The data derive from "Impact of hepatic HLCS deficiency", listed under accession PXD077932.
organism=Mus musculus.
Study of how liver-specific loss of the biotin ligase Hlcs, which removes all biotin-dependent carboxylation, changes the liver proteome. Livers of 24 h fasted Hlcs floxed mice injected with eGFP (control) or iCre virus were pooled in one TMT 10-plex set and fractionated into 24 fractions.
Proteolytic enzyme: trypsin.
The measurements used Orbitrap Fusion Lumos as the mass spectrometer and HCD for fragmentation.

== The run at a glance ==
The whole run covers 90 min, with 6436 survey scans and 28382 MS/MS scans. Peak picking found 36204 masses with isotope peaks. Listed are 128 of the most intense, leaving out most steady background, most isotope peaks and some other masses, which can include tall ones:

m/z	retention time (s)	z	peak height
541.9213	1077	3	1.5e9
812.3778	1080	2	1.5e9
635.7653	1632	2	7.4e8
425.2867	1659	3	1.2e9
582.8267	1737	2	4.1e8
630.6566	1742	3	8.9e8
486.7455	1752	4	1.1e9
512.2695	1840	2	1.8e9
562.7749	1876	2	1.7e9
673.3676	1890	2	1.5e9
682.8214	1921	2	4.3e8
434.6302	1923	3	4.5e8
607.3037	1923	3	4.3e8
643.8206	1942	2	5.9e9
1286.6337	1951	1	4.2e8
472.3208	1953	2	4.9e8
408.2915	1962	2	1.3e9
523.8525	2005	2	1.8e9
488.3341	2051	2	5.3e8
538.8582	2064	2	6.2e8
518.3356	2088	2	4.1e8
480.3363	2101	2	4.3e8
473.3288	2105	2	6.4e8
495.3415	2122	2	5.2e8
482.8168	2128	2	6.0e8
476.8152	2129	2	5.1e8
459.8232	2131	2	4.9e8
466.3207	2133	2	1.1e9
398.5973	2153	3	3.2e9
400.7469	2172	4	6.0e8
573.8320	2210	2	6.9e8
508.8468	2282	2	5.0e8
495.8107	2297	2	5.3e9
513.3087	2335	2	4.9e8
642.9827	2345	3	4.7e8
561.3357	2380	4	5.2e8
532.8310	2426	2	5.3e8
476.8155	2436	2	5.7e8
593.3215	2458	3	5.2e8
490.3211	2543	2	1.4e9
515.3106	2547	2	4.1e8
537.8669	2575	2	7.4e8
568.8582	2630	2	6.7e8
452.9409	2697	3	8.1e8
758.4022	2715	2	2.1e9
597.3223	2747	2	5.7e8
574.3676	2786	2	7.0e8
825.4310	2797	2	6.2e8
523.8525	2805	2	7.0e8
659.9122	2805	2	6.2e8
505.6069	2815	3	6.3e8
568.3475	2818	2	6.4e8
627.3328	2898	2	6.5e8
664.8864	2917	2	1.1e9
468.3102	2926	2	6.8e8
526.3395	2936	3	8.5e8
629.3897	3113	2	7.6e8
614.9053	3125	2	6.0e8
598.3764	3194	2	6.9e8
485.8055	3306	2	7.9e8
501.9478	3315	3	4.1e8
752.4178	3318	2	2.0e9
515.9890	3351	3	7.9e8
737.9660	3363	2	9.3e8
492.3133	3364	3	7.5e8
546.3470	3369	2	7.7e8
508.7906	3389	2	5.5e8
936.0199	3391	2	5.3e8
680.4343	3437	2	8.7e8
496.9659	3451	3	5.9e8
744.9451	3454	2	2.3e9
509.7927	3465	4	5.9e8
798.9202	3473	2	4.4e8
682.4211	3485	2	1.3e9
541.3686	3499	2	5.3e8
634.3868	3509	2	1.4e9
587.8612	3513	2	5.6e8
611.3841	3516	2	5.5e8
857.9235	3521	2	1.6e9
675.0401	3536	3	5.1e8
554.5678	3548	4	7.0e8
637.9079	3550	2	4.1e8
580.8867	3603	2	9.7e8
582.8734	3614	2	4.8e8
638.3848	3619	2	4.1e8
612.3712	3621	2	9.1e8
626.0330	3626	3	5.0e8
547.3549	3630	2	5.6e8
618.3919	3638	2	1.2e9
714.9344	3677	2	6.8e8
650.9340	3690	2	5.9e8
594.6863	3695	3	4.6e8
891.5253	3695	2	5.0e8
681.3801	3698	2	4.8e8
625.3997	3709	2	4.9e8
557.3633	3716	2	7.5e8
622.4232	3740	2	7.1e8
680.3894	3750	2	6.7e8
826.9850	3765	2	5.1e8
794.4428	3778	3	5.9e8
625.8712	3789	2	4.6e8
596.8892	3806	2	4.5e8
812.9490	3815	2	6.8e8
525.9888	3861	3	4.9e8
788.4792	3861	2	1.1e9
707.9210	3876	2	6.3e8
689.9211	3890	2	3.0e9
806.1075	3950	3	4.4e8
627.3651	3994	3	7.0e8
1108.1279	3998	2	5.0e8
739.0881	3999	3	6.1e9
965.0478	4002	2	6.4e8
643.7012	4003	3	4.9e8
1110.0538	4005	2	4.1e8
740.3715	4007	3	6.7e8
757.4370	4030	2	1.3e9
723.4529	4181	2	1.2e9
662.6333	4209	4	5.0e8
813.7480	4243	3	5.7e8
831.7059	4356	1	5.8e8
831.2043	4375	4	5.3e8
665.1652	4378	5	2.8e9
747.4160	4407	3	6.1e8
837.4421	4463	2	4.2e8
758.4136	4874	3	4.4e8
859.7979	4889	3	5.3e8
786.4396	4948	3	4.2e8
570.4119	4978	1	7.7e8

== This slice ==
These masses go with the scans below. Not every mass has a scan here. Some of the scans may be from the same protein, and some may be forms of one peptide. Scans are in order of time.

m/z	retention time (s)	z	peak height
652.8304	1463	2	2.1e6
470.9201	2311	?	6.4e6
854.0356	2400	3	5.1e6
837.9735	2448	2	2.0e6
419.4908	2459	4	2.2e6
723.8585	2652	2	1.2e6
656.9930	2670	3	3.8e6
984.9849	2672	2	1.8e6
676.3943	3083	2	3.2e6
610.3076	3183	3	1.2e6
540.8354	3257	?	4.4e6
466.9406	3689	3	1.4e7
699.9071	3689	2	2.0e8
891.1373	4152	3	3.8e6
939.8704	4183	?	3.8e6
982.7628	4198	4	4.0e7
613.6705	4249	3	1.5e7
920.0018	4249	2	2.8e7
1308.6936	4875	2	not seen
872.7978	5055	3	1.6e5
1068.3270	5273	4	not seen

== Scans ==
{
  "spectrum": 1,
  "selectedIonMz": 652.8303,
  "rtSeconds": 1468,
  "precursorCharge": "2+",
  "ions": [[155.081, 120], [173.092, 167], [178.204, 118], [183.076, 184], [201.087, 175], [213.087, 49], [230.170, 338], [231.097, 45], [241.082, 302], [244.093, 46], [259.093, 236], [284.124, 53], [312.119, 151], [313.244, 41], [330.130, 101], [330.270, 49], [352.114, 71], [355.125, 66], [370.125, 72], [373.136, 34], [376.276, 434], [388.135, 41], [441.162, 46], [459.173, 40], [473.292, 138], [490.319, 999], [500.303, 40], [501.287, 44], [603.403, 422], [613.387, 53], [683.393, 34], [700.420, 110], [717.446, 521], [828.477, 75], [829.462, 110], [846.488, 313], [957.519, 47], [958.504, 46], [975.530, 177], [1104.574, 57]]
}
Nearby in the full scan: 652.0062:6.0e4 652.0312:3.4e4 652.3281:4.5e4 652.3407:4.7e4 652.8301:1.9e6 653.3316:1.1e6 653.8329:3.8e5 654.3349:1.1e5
Leading candidate: EAEEENLNK[+229.1629] (prob. 0.99)
Fragment matches:
- a2, 173.09
- b2-H2O, 183.08
- b2, 201.09
- tag ion, 230.17
- int EE-CO, 231.10
- int EE-H2O, 241.08
- int EN, 244.09
- int EE, 259.09
- b3-H2O, 312.12
- b3, 330.13
- int EEN-H2O, 355.13
- int EEE-H2O, 370.13
- int EEN, 373.14
- y1, 376.28
- int EEE, 388.14
- b4-H2O, 441.16
- b4, 459.17
- y2-NH3, 473.29
- y2, 490.32
- y3, 603.40
- y4-NH3, 700.42
- y4, 717.45
- y5-H2O, 828.48
- y5-NH3, 829.46
- y5, 846.49
- y6-H2O, 957.52
- y6-NH3, 958.50
- y6, 975.53
- y7, 1104.57

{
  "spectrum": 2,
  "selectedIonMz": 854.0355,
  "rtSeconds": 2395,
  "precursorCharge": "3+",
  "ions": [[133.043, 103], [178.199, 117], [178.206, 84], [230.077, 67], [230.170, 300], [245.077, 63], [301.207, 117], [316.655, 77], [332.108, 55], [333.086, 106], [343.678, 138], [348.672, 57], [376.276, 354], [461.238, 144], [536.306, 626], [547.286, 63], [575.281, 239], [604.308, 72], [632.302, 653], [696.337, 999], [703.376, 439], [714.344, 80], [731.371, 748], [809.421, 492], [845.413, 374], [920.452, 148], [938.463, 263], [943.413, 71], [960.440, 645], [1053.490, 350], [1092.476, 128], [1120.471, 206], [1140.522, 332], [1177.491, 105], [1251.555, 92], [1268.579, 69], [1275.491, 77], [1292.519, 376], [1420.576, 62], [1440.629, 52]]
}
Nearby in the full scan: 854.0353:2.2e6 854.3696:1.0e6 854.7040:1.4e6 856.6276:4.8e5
Leading candidate: [+229.1629]-AC[+57.0215]NGVNDC[+57.0215]GDQSDELC[+57.0215]C[+57.0215]K[+229.1629] (prob. 0.99)
Fragment matches:
- imm. C(cam), 133.04
- int ND, 230.08
- tag ion, 230.17
- int DE, 245.08
- b1, 301.21
- int SDE, 332.11
- int DC[+57.0215]G, 333.09
- y3²⁺, 348.67
- y1, 376.28
- b2, 461.24
- y2, 536.31
- a3, 547.29
- b3, 575.28
- a4, 604.31
- b4, 632.30
- y3, 696.34
- a5, 703.38
- b5-NH3, 714.34
- b5, 731.37
- y4, 809.42
- b6, 845.41
- y5-H2O, 920.45
- y5, 938.46
- b7-NH3, 943.41
- b7, 960.44
- y6, 1053.49
- a8, 1092.48
- b8, 1120.47
- y7, 1140.52
- b9, 1177.49
- y8-NH3, 1251.56
- y8, 1268.58
- b10-NH3, 1275.49
- b10, 1292.52
- b11, 1420.58
- y10, 1440.63

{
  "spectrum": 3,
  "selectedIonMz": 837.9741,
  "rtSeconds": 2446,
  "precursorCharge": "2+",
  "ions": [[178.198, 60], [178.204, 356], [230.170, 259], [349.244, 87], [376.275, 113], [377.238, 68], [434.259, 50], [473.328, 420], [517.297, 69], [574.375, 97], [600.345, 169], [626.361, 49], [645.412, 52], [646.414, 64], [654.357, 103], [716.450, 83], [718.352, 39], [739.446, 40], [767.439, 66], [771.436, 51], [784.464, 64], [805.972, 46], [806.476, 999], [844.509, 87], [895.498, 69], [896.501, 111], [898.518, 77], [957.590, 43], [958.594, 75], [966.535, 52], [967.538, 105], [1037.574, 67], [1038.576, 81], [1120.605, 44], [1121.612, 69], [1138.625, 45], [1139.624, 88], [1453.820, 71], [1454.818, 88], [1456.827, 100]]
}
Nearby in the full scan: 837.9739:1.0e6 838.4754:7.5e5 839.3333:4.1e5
Leading candidate: [+229.1629]-FGM[+15.9949]HLQAATPK[+229.1629] (prob. 0.99)
Fragment matches:
- tag ion, 230.17
- a1, 349.24
- y1, 376.28
- b1, 377.24
- b2, 434.26
- y2, 473.33
- b3-CH4SO, 517.30
- y3, 574.38
- y4, 645.41
- b4-CH4SO, 654.36
- y5, 716.45
- b4, 718.35
- b5-CH4SO, 767.44
- precursor-CH4SO²⁺, 805.97
- y6, 844.51
- b6-CH4SO, 895.50
- y7, 957.59
- b7-CH4SO, 966.54
- b8-CH4SO, 1037.57
- b8-CH4SO 13C, 1038.58
- b9-CH4SO, 1138.63

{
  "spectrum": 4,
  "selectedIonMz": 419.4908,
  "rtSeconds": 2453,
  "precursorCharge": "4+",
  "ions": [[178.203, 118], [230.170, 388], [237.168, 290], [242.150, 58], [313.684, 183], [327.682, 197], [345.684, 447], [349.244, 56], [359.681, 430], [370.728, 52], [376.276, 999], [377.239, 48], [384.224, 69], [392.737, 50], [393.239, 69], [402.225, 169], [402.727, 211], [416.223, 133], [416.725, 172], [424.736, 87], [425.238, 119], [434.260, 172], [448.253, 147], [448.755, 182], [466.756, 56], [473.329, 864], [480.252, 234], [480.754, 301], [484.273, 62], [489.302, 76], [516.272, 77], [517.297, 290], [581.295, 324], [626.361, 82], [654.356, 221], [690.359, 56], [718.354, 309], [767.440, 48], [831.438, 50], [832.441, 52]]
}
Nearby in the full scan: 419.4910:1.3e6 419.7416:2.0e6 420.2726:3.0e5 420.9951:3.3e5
Same neutral mass as scan 3, in a different charge state and at about the same time. Recurring here: scan 3's b1, b2, b4, y1 and y2.
Leading candidate: [+229.1629]-FGM[+15.9949]HLQAATPK[+229.1629] (prob. 0.99)
Fragment matches:
- tag ion, 230.17
- y2²⁺, 237.17
- int LQ, 242.15
- a1, 349.24
- b4²⁺, 359.68
- y1, 376.28
- b1, 377.24
- int LQAA, 384.22
- b5²⁺, 416.22
- b2, 434.26
- y2, 473.33
- b6²⁺, 480.25
- b3-CH4SO, 517.30
- b3, 581.30
- b4-CH4SO, 654.36
- a4, 690.36
- b4, 718.35
- b5-CH4SO, 767.44
- b5, 831.44
- b5 13C, 832.44

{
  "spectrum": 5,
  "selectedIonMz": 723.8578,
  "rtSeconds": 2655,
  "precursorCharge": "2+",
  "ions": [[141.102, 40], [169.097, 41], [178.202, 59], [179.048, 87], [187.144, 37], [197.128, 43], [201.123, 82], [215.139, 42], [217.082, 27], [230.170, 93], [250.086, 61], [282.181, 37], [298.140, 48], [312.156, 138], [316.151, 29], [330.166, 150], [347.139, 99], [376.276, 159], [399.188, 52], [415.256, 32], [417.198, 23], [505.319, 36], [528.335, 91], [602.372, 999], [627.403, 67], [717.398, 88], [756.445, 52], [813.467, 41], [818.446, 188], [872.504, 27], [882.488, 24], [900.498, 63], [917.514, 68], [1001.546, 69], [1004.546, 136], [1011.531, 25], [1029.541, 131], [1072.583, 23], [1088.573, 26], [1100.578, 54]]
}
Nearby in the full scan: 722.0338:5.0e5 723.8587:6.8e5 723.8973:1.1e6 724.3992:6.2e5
Leading candidate: [+229.1629]-GLQVEGSEAPAC[+57.0215] (prob. 0.99)
Fragment matches:
- y1, 179.05
- tag ion, 230.17
- y2, 250.09
- int EAP, 298.14
- y3, 347.14
- b3, 528.34
- b4, 627.40
- b5, 756.45
- b6, 813.47
- a7, 872.50
- b7-H2O, 882.49
- b7, 900.50
- a8, 1001.55
- b8-H2O, 1011.53
- b8, 1029.54
- a9, 1072.58
- b9, 1100.58

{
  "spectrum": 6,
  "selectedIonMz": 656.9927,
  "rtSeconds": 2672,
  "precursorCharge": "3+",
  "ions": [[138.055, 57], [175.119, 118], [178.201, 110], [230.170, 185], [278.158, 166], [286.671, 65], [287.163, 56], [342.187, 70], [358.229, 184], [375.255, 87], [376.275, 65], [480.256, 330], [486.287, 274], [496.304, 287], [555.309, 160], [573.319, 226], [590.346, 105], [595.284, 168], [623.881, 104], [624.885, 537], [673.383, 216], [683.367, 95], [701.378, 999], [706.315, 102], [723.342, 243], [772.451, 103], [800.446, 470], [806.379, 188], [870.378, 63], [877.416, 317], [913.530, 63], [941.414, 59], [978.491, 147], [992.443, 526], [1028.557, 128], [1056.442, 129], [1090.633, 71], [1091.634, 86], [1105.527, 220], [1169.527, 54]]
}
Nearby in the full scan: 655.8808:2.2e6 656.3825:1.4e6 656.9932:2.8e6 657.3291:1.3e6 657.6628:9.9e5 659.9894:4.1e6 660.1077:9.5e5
Leading candidate: [+229.1629]-QQSQVLDAM[+15.9949]QDSFAR (prob. 0.99)
Fragment matches:
- y1, 175.12
- tag ion, 230.17
- b1, 358.23
- y4, 480.26
- b2, 486.29
- b3-H2O, 555.31
- b3, 573.32
- y5, 595.28
- a4, 673.38
- b4-H2O, 683.37
- b4, 701.38
- y6-NH3, 706.32
- y6, 723.34
- a5, 772.45
- b5, 800.45
- y14²⁺, 806.38
- y7, 870.38
- y8-CH4SO, 877.42
- b6, 913.53
- y8, 941.41
- y9-CH4SO, 992.44
- b7, 1028.56
- y9, 1056.44
- y10-CH4SO, 1105.53
- y10, 1169.53

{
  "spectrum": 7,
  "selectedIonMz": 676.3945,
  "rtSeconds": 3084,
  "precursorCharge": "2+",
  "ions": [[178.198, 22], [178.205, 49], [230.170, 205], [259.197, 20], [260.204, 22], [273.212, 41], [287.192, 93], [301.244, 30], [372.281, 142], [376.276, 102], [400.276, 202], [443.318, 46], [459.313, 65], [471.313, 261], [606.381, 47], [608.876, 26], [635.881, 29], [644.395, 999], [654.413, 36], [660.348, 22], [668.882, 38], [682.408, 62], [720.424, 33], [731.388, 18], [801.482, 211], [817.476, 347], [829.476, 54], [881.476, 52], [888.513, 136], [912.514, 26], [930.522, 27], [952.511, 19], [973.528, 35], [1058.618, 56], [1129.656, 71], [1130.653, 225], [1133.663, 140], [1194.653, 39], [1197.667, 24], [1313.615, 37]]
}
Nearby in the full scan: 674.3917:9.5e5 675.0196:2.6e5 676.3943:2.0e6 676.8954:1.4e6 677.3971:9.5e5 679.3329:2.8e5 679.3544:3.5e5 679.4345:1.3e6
Leading candidate: [+229.1629]-GLAPNFM[+15.9949]K[+229.1629] (prob. 0.50) or [+229.1629]-GIAPNFM[+15.9949]K[+229.1629] (prob. 0.50)
Leucine and isoleucine cannot be told apart here.
Fragment matches for the first candidate:
- tag ion, 230.17
- a1, 259.20
- b1, 287.19
- a2, 372.28
- y1, 376.28
- b2, 400.28
- a3, 443.32
- y2-CH4SO, 459.31
- b3, 471.31
- y3-CH4SO, 606.38
- precursor-CH4SO²⁺, 644.40
- a5, 654.41
- b5, 682.41
- y4-CH4SO, 720.42
- a6, 801.48
- y5-CH4SO, 817.48
- b6, 829.48
- y5, 881.48
- y6-CH4SO, 888.51
- b7-CH4SO, 912.51
- y6, 952.51

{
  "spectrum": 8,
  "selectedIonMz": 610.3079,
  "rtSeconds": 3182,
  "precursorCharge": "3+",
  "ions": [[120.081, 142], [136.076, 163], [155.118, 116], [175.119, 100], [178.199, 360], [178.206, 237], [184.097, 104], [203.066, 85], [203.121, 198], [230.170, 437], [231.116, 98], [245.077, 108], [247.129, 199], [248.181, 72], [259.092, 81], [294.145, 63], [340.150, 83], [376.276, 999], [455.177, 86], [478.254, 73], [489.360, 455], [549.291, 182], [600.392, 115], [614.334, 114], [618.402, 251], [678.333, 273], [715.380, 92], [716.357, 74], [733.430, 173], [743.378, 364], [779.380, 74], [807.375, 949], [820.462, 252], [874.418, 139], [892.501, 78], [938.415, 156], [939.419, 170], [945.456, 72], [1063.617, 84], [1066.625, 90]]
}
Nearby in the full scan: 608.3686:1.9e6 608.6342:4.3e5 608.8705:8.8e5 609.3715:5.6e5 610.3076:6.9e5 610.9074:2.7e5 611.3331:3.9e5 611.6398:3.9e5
Leading candidate: [+229.1629]-M[+15.9949]TAEEMASDELK[+229.1629] (prob. 0.99)
Fragment matches:
- int SD, 203.07
- tag ion, 230.17
- int DE, 245.08
- int EE, 259.09
- y1, 376.28
- b2, 478.25
- y2, 489.36
- b3, 549.29
- y3-H2O, 600.39
- b4-CH4SO, 614.33
- y3, 618.40
- b4, 678.33
- y4, 733.43
- b5-CH4SO, 743.38
- a5, 779.38
- b5, 807.38
- y5, 820.46
- b6-CH4SO, 874.42
- b6, 938.42
- b6 13C, 939.42
- b7-CH4SO, 945.46

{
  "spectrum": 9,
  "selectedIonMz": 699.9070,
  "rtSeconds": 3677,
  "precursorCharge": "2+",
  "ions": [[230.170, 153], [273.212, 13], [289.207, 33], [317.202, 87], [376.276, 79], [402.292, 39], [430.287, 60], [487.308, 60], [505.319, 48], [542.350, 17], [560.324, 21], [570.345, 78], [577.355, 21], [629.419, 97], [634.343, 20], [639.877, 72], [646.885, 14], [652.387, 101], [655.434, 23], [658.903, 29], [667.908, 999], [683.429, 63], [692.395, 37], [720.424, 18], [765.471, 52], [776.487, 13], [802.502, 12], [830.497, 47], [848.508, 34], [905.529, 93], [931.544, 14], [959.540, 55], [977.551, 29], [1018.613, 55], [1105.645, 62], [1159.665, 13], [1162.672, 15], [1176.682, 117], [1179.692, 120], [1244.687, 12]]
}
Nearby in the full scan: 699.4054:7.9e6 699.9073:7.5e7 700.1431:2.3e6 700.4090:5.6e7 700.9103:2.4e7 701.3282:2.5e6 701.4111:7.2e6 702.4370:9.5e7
Leading candidate: [+229.1629]-SLGM[+15.9949]IFEK[+229.1629] (prob. 0.99)
Fragment matches:
- tag ion, 230.17
- a1, 289.21
- b1, 317.20
- y1, 376.28
- a2, 402.29
- b2, 430.29
- b3, 487.31
- y2, 505.32
- b4-CH4SO, 570.35
- b4, 634.34
- y3, 652.39
- precursor-CH4SO²⁺, 667.91
- b5-CH4SO, 683.43
- y4, 765.47
- b6-CH4SO, 830.50
- y5-CH4SO, 848.51
- y6-CH4SO, 905.53
- b7-CH4SO, 959.54
- y7-CH4SO, 1018.61

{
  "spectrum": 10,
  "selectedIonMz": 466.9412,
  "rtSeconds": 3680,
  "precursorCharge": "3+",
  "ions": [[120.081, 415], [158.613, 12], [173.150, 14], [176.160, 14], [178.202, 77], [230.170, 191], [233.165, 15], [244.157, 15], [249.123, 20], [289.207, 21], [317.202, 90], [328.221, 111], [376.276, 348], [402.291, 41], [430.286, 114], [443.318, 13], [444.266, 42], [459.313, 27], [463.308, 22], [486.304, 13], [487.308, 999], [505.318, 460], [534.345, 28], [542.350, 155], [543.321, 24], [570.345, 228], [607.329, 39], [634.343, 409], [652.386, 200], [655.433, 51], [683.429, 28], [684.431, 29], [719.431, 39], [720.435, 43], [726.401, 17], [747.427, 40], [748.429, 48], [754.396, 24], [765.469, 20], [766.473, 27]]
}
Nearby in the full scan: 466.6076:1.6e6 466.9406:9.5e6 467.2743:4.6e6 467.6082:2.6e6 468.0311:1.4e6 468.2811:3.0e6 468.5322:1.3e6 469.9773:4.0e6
Same neutral mass as scan 9, in a different charge state and at about the same time. Shared peaks include scan 9's b1, b2, b3, b4, y1, y2, y3 and y4.
Leading candidate: [+229.1629]-SLGM[+15.9949]IFEK[+229.1629] (prob. 0.99)
Fragment matches:
- imm. F, 120.08
- tag ion, 230.17
- y2-H2O²⁺, 244.16
- a1, 289.21
- b1, 317.20
- y1, 376.28
- a2, 402.29
- b2, 430.29
- a3, 459.31
- b3, 487.31
- y2, 505.32
- b4-CH4SO, 570.35
- b4, 634.34
- y3, 652.39
- b5-CH4SO, 683.43
- a5, 719.43
- b5, 747.43
- y4, 765.47

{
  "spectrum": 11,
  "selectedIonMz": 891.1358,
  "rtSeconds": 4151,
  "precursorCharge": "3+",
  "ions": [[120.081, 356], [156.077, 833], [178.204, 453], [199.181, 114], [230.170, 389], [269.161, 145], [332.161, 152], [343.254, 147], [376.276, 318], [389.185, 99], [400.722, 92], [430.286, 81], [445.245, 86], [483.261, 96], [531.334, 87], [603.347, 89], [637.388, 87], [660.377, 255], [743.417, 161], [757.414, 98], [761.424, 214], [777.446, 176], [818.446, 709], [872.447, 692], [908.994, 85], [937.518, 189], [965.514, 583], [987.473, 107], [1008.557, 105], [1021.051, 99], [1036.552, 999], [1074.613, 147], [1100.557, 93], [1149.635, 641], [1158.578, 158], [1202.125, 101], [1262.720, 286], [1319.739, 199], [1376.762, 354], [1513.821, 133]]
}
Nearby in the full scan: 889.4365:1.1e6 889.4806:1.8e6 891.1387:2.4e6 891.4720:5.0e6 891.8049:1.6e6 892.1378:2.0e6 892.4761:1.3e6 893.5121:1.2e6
Leading candidate: [+229.1629]-LSTETGFALLGGHPSFLTTQDIH (prob. 0.99)
Fragment matches:
- imm. F, 120.08
- y1, 156.08
- tag ion, 230.17
- y2, 269.16
- int PSF, 332.16
- b1, 343.25
- b2, 430.29
- int PSFL, 445.25
- b3, 531.33
- b4, 660.38
- b5-H2O, 743.42
- b13²⁺, 757.41
- b5, 761.42
- b6, 818.45
- a7, 937.52
- b7, 965.51
- a8, 1008.56
- b18-H2O²⁺, 1021.05
- b8, 1036.55
- b9, 1149.64
- y10, 1158.58
- b21²⁺, 1202.13
- b10, 1262.72
- b11, 1319.74
- b12, 1376.76
- b13, 1513.82

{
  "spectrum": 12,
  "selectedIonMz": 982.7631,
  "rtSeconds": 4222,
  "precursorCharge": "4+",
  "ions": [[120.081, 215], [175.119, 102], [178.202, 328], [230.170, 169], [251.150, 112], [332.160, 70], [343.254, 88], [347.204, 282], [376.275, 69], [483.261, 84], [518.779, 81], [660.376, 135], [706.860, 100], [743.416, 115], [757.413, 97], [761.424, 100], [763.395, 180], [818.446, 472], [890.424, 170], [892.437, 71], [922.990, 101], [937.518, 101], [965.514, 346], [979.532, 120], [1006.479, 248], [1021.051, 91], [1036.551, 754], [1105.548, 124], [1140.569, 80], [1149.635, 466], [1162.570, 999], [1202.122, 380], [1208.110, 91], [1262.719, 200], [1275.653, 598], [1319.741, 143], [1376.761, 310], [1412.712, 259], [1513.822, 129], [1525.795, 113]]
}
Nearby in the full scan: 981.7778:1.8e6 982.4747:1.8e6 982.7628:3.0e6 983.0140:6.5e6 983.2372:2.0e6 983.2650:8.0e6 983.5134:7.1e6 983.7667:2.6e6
Compared with scan 11, this peptide measures about 1256.64 Da heavier. Shared peaks include scan 11's b8, b9, b10, b11, b12, b13, b13²⁺ and b21²⁺. Moved by the same mass: that scan's y1 to 1412.71 (y13 here), y2 to 1525.80 (y14 here).
Leading candidate: [+229.1629]-LSTETGFALLGGHPSFLTTQDIHLGVNESLTDTAR (prob. 0.99)
Fragment matches:
- imm. F, 120.08
- y1, 175.12
- tag ion, 230.17
- int IH, 251.15
- int PSF, 332.16
- b1, 343.25
- y3, 347.20
- b4, 660.38
- y13²⁺, 706.86
- b5-H2O, 743.42
- b13²⁺, 757.41
- b5, 761.42
- y7, 763.40
- b6, 818.45
- y8, 892.44
- b16²⁺, 922.99
- a7, 937.52
- b7, 965.51
- b17²⁺, 979.53
- y9, 1006.48
- b18-H2O²⁺, 1021.05
- b8, 1036.55
- y10, 1105.55
- b9, 1149.64
- y11, 1162.57
- b21²⁺, 1202.12
- y22²⁺, 1208.11
- b10, 1262.72
- y12, 1275.65
- b11, 1319.74
- b12, 1376.76
- y13, 1412.71
- b13, 1513.82
- y14, 1525.80

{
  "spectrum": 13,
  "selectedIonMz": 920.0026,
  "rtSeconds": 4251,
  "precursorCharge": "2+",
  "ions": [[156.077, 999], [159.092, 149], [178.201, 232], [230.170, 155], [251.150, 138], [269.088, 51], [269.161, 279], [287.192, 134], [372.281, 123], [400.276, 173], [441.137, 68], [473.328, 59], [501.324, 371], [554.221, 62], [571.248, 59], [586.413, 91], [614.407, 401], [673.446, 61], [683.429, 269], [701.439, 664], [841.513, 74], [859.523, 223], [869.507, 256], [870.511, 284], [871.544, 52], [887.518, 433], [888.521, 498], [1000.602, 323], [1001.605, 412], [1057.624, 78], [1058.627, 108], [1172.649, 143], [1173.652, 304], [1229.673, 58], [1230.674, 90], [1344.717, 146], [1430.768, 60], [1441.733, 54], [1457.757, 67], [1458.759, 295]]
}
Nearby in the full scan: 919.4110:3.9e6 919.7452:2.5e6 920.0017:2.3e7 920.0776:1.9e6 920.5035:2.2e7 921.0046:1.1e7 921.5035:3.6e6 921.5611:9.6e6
Leading candidate: [+229.1629]-GLTLSWIGDGNNILH (prob. 0.99)
Fragment matches:
- y1, 156.08
- imm. W, 159.09
- tag ion, 230.17
- y2-H2O, 251.15
- y2, 269.16
- b1, 287.19
- a2, 372.28
- b2, 400.28
- a3, 473.33
- b3, 501.32
- a4, 586.41
- b4, 614.41
- a5, 673.45
- b5-H2O, 683.43
- b5, 701.44
- a6, 859.52
- b6-H2O, 869.51
- b6-H2O 13C, 870.51
- b6, 887.52
- b7, 1000.60
- b8, 1057.62
- b9, 1172.65
- b10, 1229.67
- b12, 1457.76

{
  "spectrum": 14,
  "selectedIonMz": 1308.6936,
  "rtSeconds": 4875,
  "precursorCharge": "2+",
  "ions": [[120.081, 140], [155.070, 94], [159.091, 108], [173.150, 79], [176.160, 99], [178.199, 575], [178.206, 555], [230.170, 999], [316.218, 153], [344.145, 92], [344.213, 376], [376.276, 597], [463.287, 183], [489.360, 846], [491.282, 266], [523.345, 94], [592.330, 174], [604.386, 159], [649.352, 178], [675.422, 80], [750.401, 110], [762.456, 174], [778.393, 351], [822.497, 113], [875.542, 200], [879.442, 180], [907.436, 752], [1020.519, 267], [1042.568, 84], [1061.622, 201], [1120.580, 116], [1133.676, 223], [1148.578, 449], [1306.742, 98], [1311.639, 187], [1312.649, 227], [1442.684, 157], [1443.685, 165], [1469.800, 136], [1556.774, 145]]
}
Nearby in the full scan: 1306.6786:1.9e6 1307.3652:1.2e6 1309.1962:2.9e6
Leading candidate: [+229.1629]-NFTGEEIQYMLWLSADLK[+229.1629] (prob. 0.99)
Fragment matches:
- imm. F, 120.08
- imm. W, 159.09
- tag ion, 230.17
- a1, 316.22
- b1, 344.21
- y1, 376.28
- a2, 463.29
- y2, 489.36
- b2, 491.28
- b3, 592.33
- y3, 604.39
- b4, 649.35
- y4, 675.42
- a5, 750.40
- y5, 762.46
- b5, 778.39
- y6, 875.54
- a6, 879.44
- b6, 907.44
- b7, 1020.52
- y7, 1061.62
- a8, 1120.58
- b8, 1148.58
- b9, 1311.64
- b9 13C, 1312.65
- b10, 1442.68
- b10 13C, 1443.69

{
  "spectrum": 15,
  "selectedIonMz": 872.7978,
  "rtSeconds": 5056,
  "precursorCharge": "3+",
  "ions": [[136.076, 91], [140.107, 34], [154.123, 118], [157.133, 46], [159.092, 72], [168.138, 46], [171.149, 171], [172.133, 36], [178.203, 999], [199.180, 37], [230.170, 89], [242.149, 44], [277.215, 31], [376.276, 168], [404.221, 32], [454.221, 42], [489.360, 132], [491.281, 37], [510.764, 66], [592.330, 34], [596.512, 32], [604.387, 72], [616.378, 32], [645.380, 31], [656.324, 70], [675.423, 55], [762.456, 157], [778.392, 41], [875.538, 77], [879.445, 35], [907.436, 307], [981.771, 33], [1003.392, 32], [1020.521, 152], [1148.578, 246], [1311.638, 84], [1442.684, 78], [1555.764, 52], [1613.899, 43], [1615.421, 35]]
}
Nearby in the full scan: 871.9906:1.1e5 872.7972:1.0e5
Same neutral mass as scan 14, at another charge, but 3 min later. Recurring here: that scan's b9, b10, y1, y2, y3, y4, y5 and y6.
Leading candidate: [+229.1629]-NFTGEEIQYMLWLSADLK[+229.1629] (prob. 0.99)
Fragment matches:
- imm. Y, 136.08
- imm. W, 159.09
- tag ion, 230.17
- int IQ, 242.15
- y1, 376.28
- y2, 489.36
- b2, 491.28
- b3, 592.33
- y3, 604.39
- y4, 675.42
- y5, 762.46
- b5, 778.39
- y6, 875.54
- a6, 879.45
- b6, 907.44
- b7, 1020.52
- b8, 1148.58
- b9, 1311.64
- b10, 1442.68
- b11, 1555.76

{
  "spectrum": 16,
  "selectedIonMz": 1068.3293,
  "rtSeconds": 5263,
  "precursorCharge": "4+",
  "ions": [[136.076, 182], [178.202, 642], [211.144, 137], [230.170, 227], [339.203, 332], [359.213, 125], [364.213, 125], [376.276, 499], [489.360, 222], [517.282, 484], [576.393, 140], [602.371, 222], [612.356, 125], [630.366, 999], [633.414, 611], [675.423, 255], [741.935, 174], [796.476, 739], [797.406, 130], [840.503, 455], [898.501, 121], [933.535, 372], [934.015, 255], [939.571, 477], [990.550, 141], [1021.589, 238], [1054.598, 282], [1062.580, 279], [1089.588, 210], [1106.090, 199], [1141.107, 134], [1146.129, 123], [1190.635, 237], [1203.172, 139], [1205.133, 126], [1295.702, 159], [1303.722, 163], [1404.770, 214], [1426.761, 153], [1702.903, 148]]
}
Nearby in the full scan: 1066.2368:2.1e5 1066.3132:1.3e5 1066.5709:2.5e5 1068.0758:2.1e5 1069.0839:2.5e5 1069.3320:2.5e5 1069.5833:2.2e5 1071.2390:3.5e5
Leading candidate: [+229.1629]-EASIPIVN[+0.9840]GLSDLYHPIQILADYLTLQEHYGSLK[+229.1629] (prob. 0.98)
Fragment matches:
- imm. Y, 136.08
- int IP, 211.14
- tag ion, 230.17
- int PIQ, 339.20
- b1, 359.21
- y1, 376.28
- y2, 489.36
- b3, 517.28
- y3, 576.39
- a4, 602.37
- b4-H2O, 612.36
- b4, 630.37
- y4, 633.41
- y5, 796.48
- b6, 840.50
- y6, 933.54
- b7, 939.57
- b8, 1054.60
- y7, 1062.58
- b18²⁺, 1089.59
- b19²⁺, 1146.13
- y8, 1190.64
- b22²⁺, 1295.70
- y9, 1303.72
- y10, 1404.77
- b12, 1426.76
- b14, 1702.90

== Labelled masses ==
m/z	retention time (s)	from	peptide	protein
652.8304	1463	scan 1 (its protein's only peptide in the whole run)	EAEEENLNK[+229.1629]	Stau1 (rests on one peptide)
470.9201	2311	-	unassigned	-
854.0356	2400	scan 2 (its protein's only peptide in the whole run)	[+229.1629]-AC[+57.0215]NGVNDC[+57.0215]GDQSDELC[+57.0215]C[+57.0215]K[+229.1629]	Cfi (rests on one peptide)
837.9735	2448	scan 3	[+229.1629]-FGM[+15.9949]HLQAATPK[+229.1629]	Otc
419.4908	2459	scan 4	[+229.1629]-FGM[+15.9949]HLQAATPK[+229.1629]	Otc
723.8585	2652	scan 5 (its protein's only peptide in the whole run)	[+229.1629]-GLQVEGSEAPAC[+57.0215]	Thop1 (rests on one peptide)
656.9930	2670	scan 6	[+229.1629]-QQSQVLDAM[+15.9949]QDSFAR	Clu
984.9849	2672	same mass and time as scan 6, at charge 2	[+229.1629]-QQSQVLDAM[+15.9949]QDSFAR	Clu
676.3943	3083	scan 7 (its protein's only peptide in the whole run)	[+229.1629]-GLAPNFM[+15.9949]K[+229.1629] (I or L uncertain)	Slc25a25 (or a close relative) (rests on one peptide)
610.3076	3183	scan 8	[+229.1629]-M[+15.9949]TAEEMASDELK[+229.1629]	Tcea1
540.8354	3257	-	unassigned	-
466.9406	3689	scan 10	[+229.1629]-SLGM[+15.9949]IFEK[+229.1629]	Otc
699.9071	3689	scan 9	[+229.1629]-SLGM[+15.9949]IFEK[+229.1629]	Otc
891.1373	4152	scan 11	[+229.1629]-LSTETGFALLGGHPSFLTTQDIH	Otc
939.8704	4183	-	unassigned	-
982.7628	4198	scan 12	[+229.1629]-LSTETGFALLGGHPSFLTTQDIHLGVNESLTDTAR	Otc
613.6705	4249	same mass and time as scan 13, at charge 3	[+229.1629]-GLTLSWIGDGNNILH	Otc
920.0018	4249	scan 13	[+229.1629]-GLTLSWIGDGNNILH	Otc
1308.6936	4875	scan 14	[+229.1629]-NFTGEEIQYMLWLSADLK[+229.1629]	Otc
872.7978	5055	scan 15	[+229.1629]-NFTGEEIQYMLWLSADLK[+229.1629]	Otc
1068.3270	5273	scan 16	[+229.1629]-EASIPIVN[+0.9840]GLSDLYHPIQILADYLTLQEHYGSLK[+229.1629]	Otc

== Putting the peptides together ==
- Scans 3, 4, 9, 10, 11, 12, 13, 14, 15 and 16: 7 peptides of Ornithine transcarbamylase, mitochondrial (Otc, P11725). These scans cover residues 47-64, 81-88, 95-129, 154-202 and 211-221 of its 354 residues.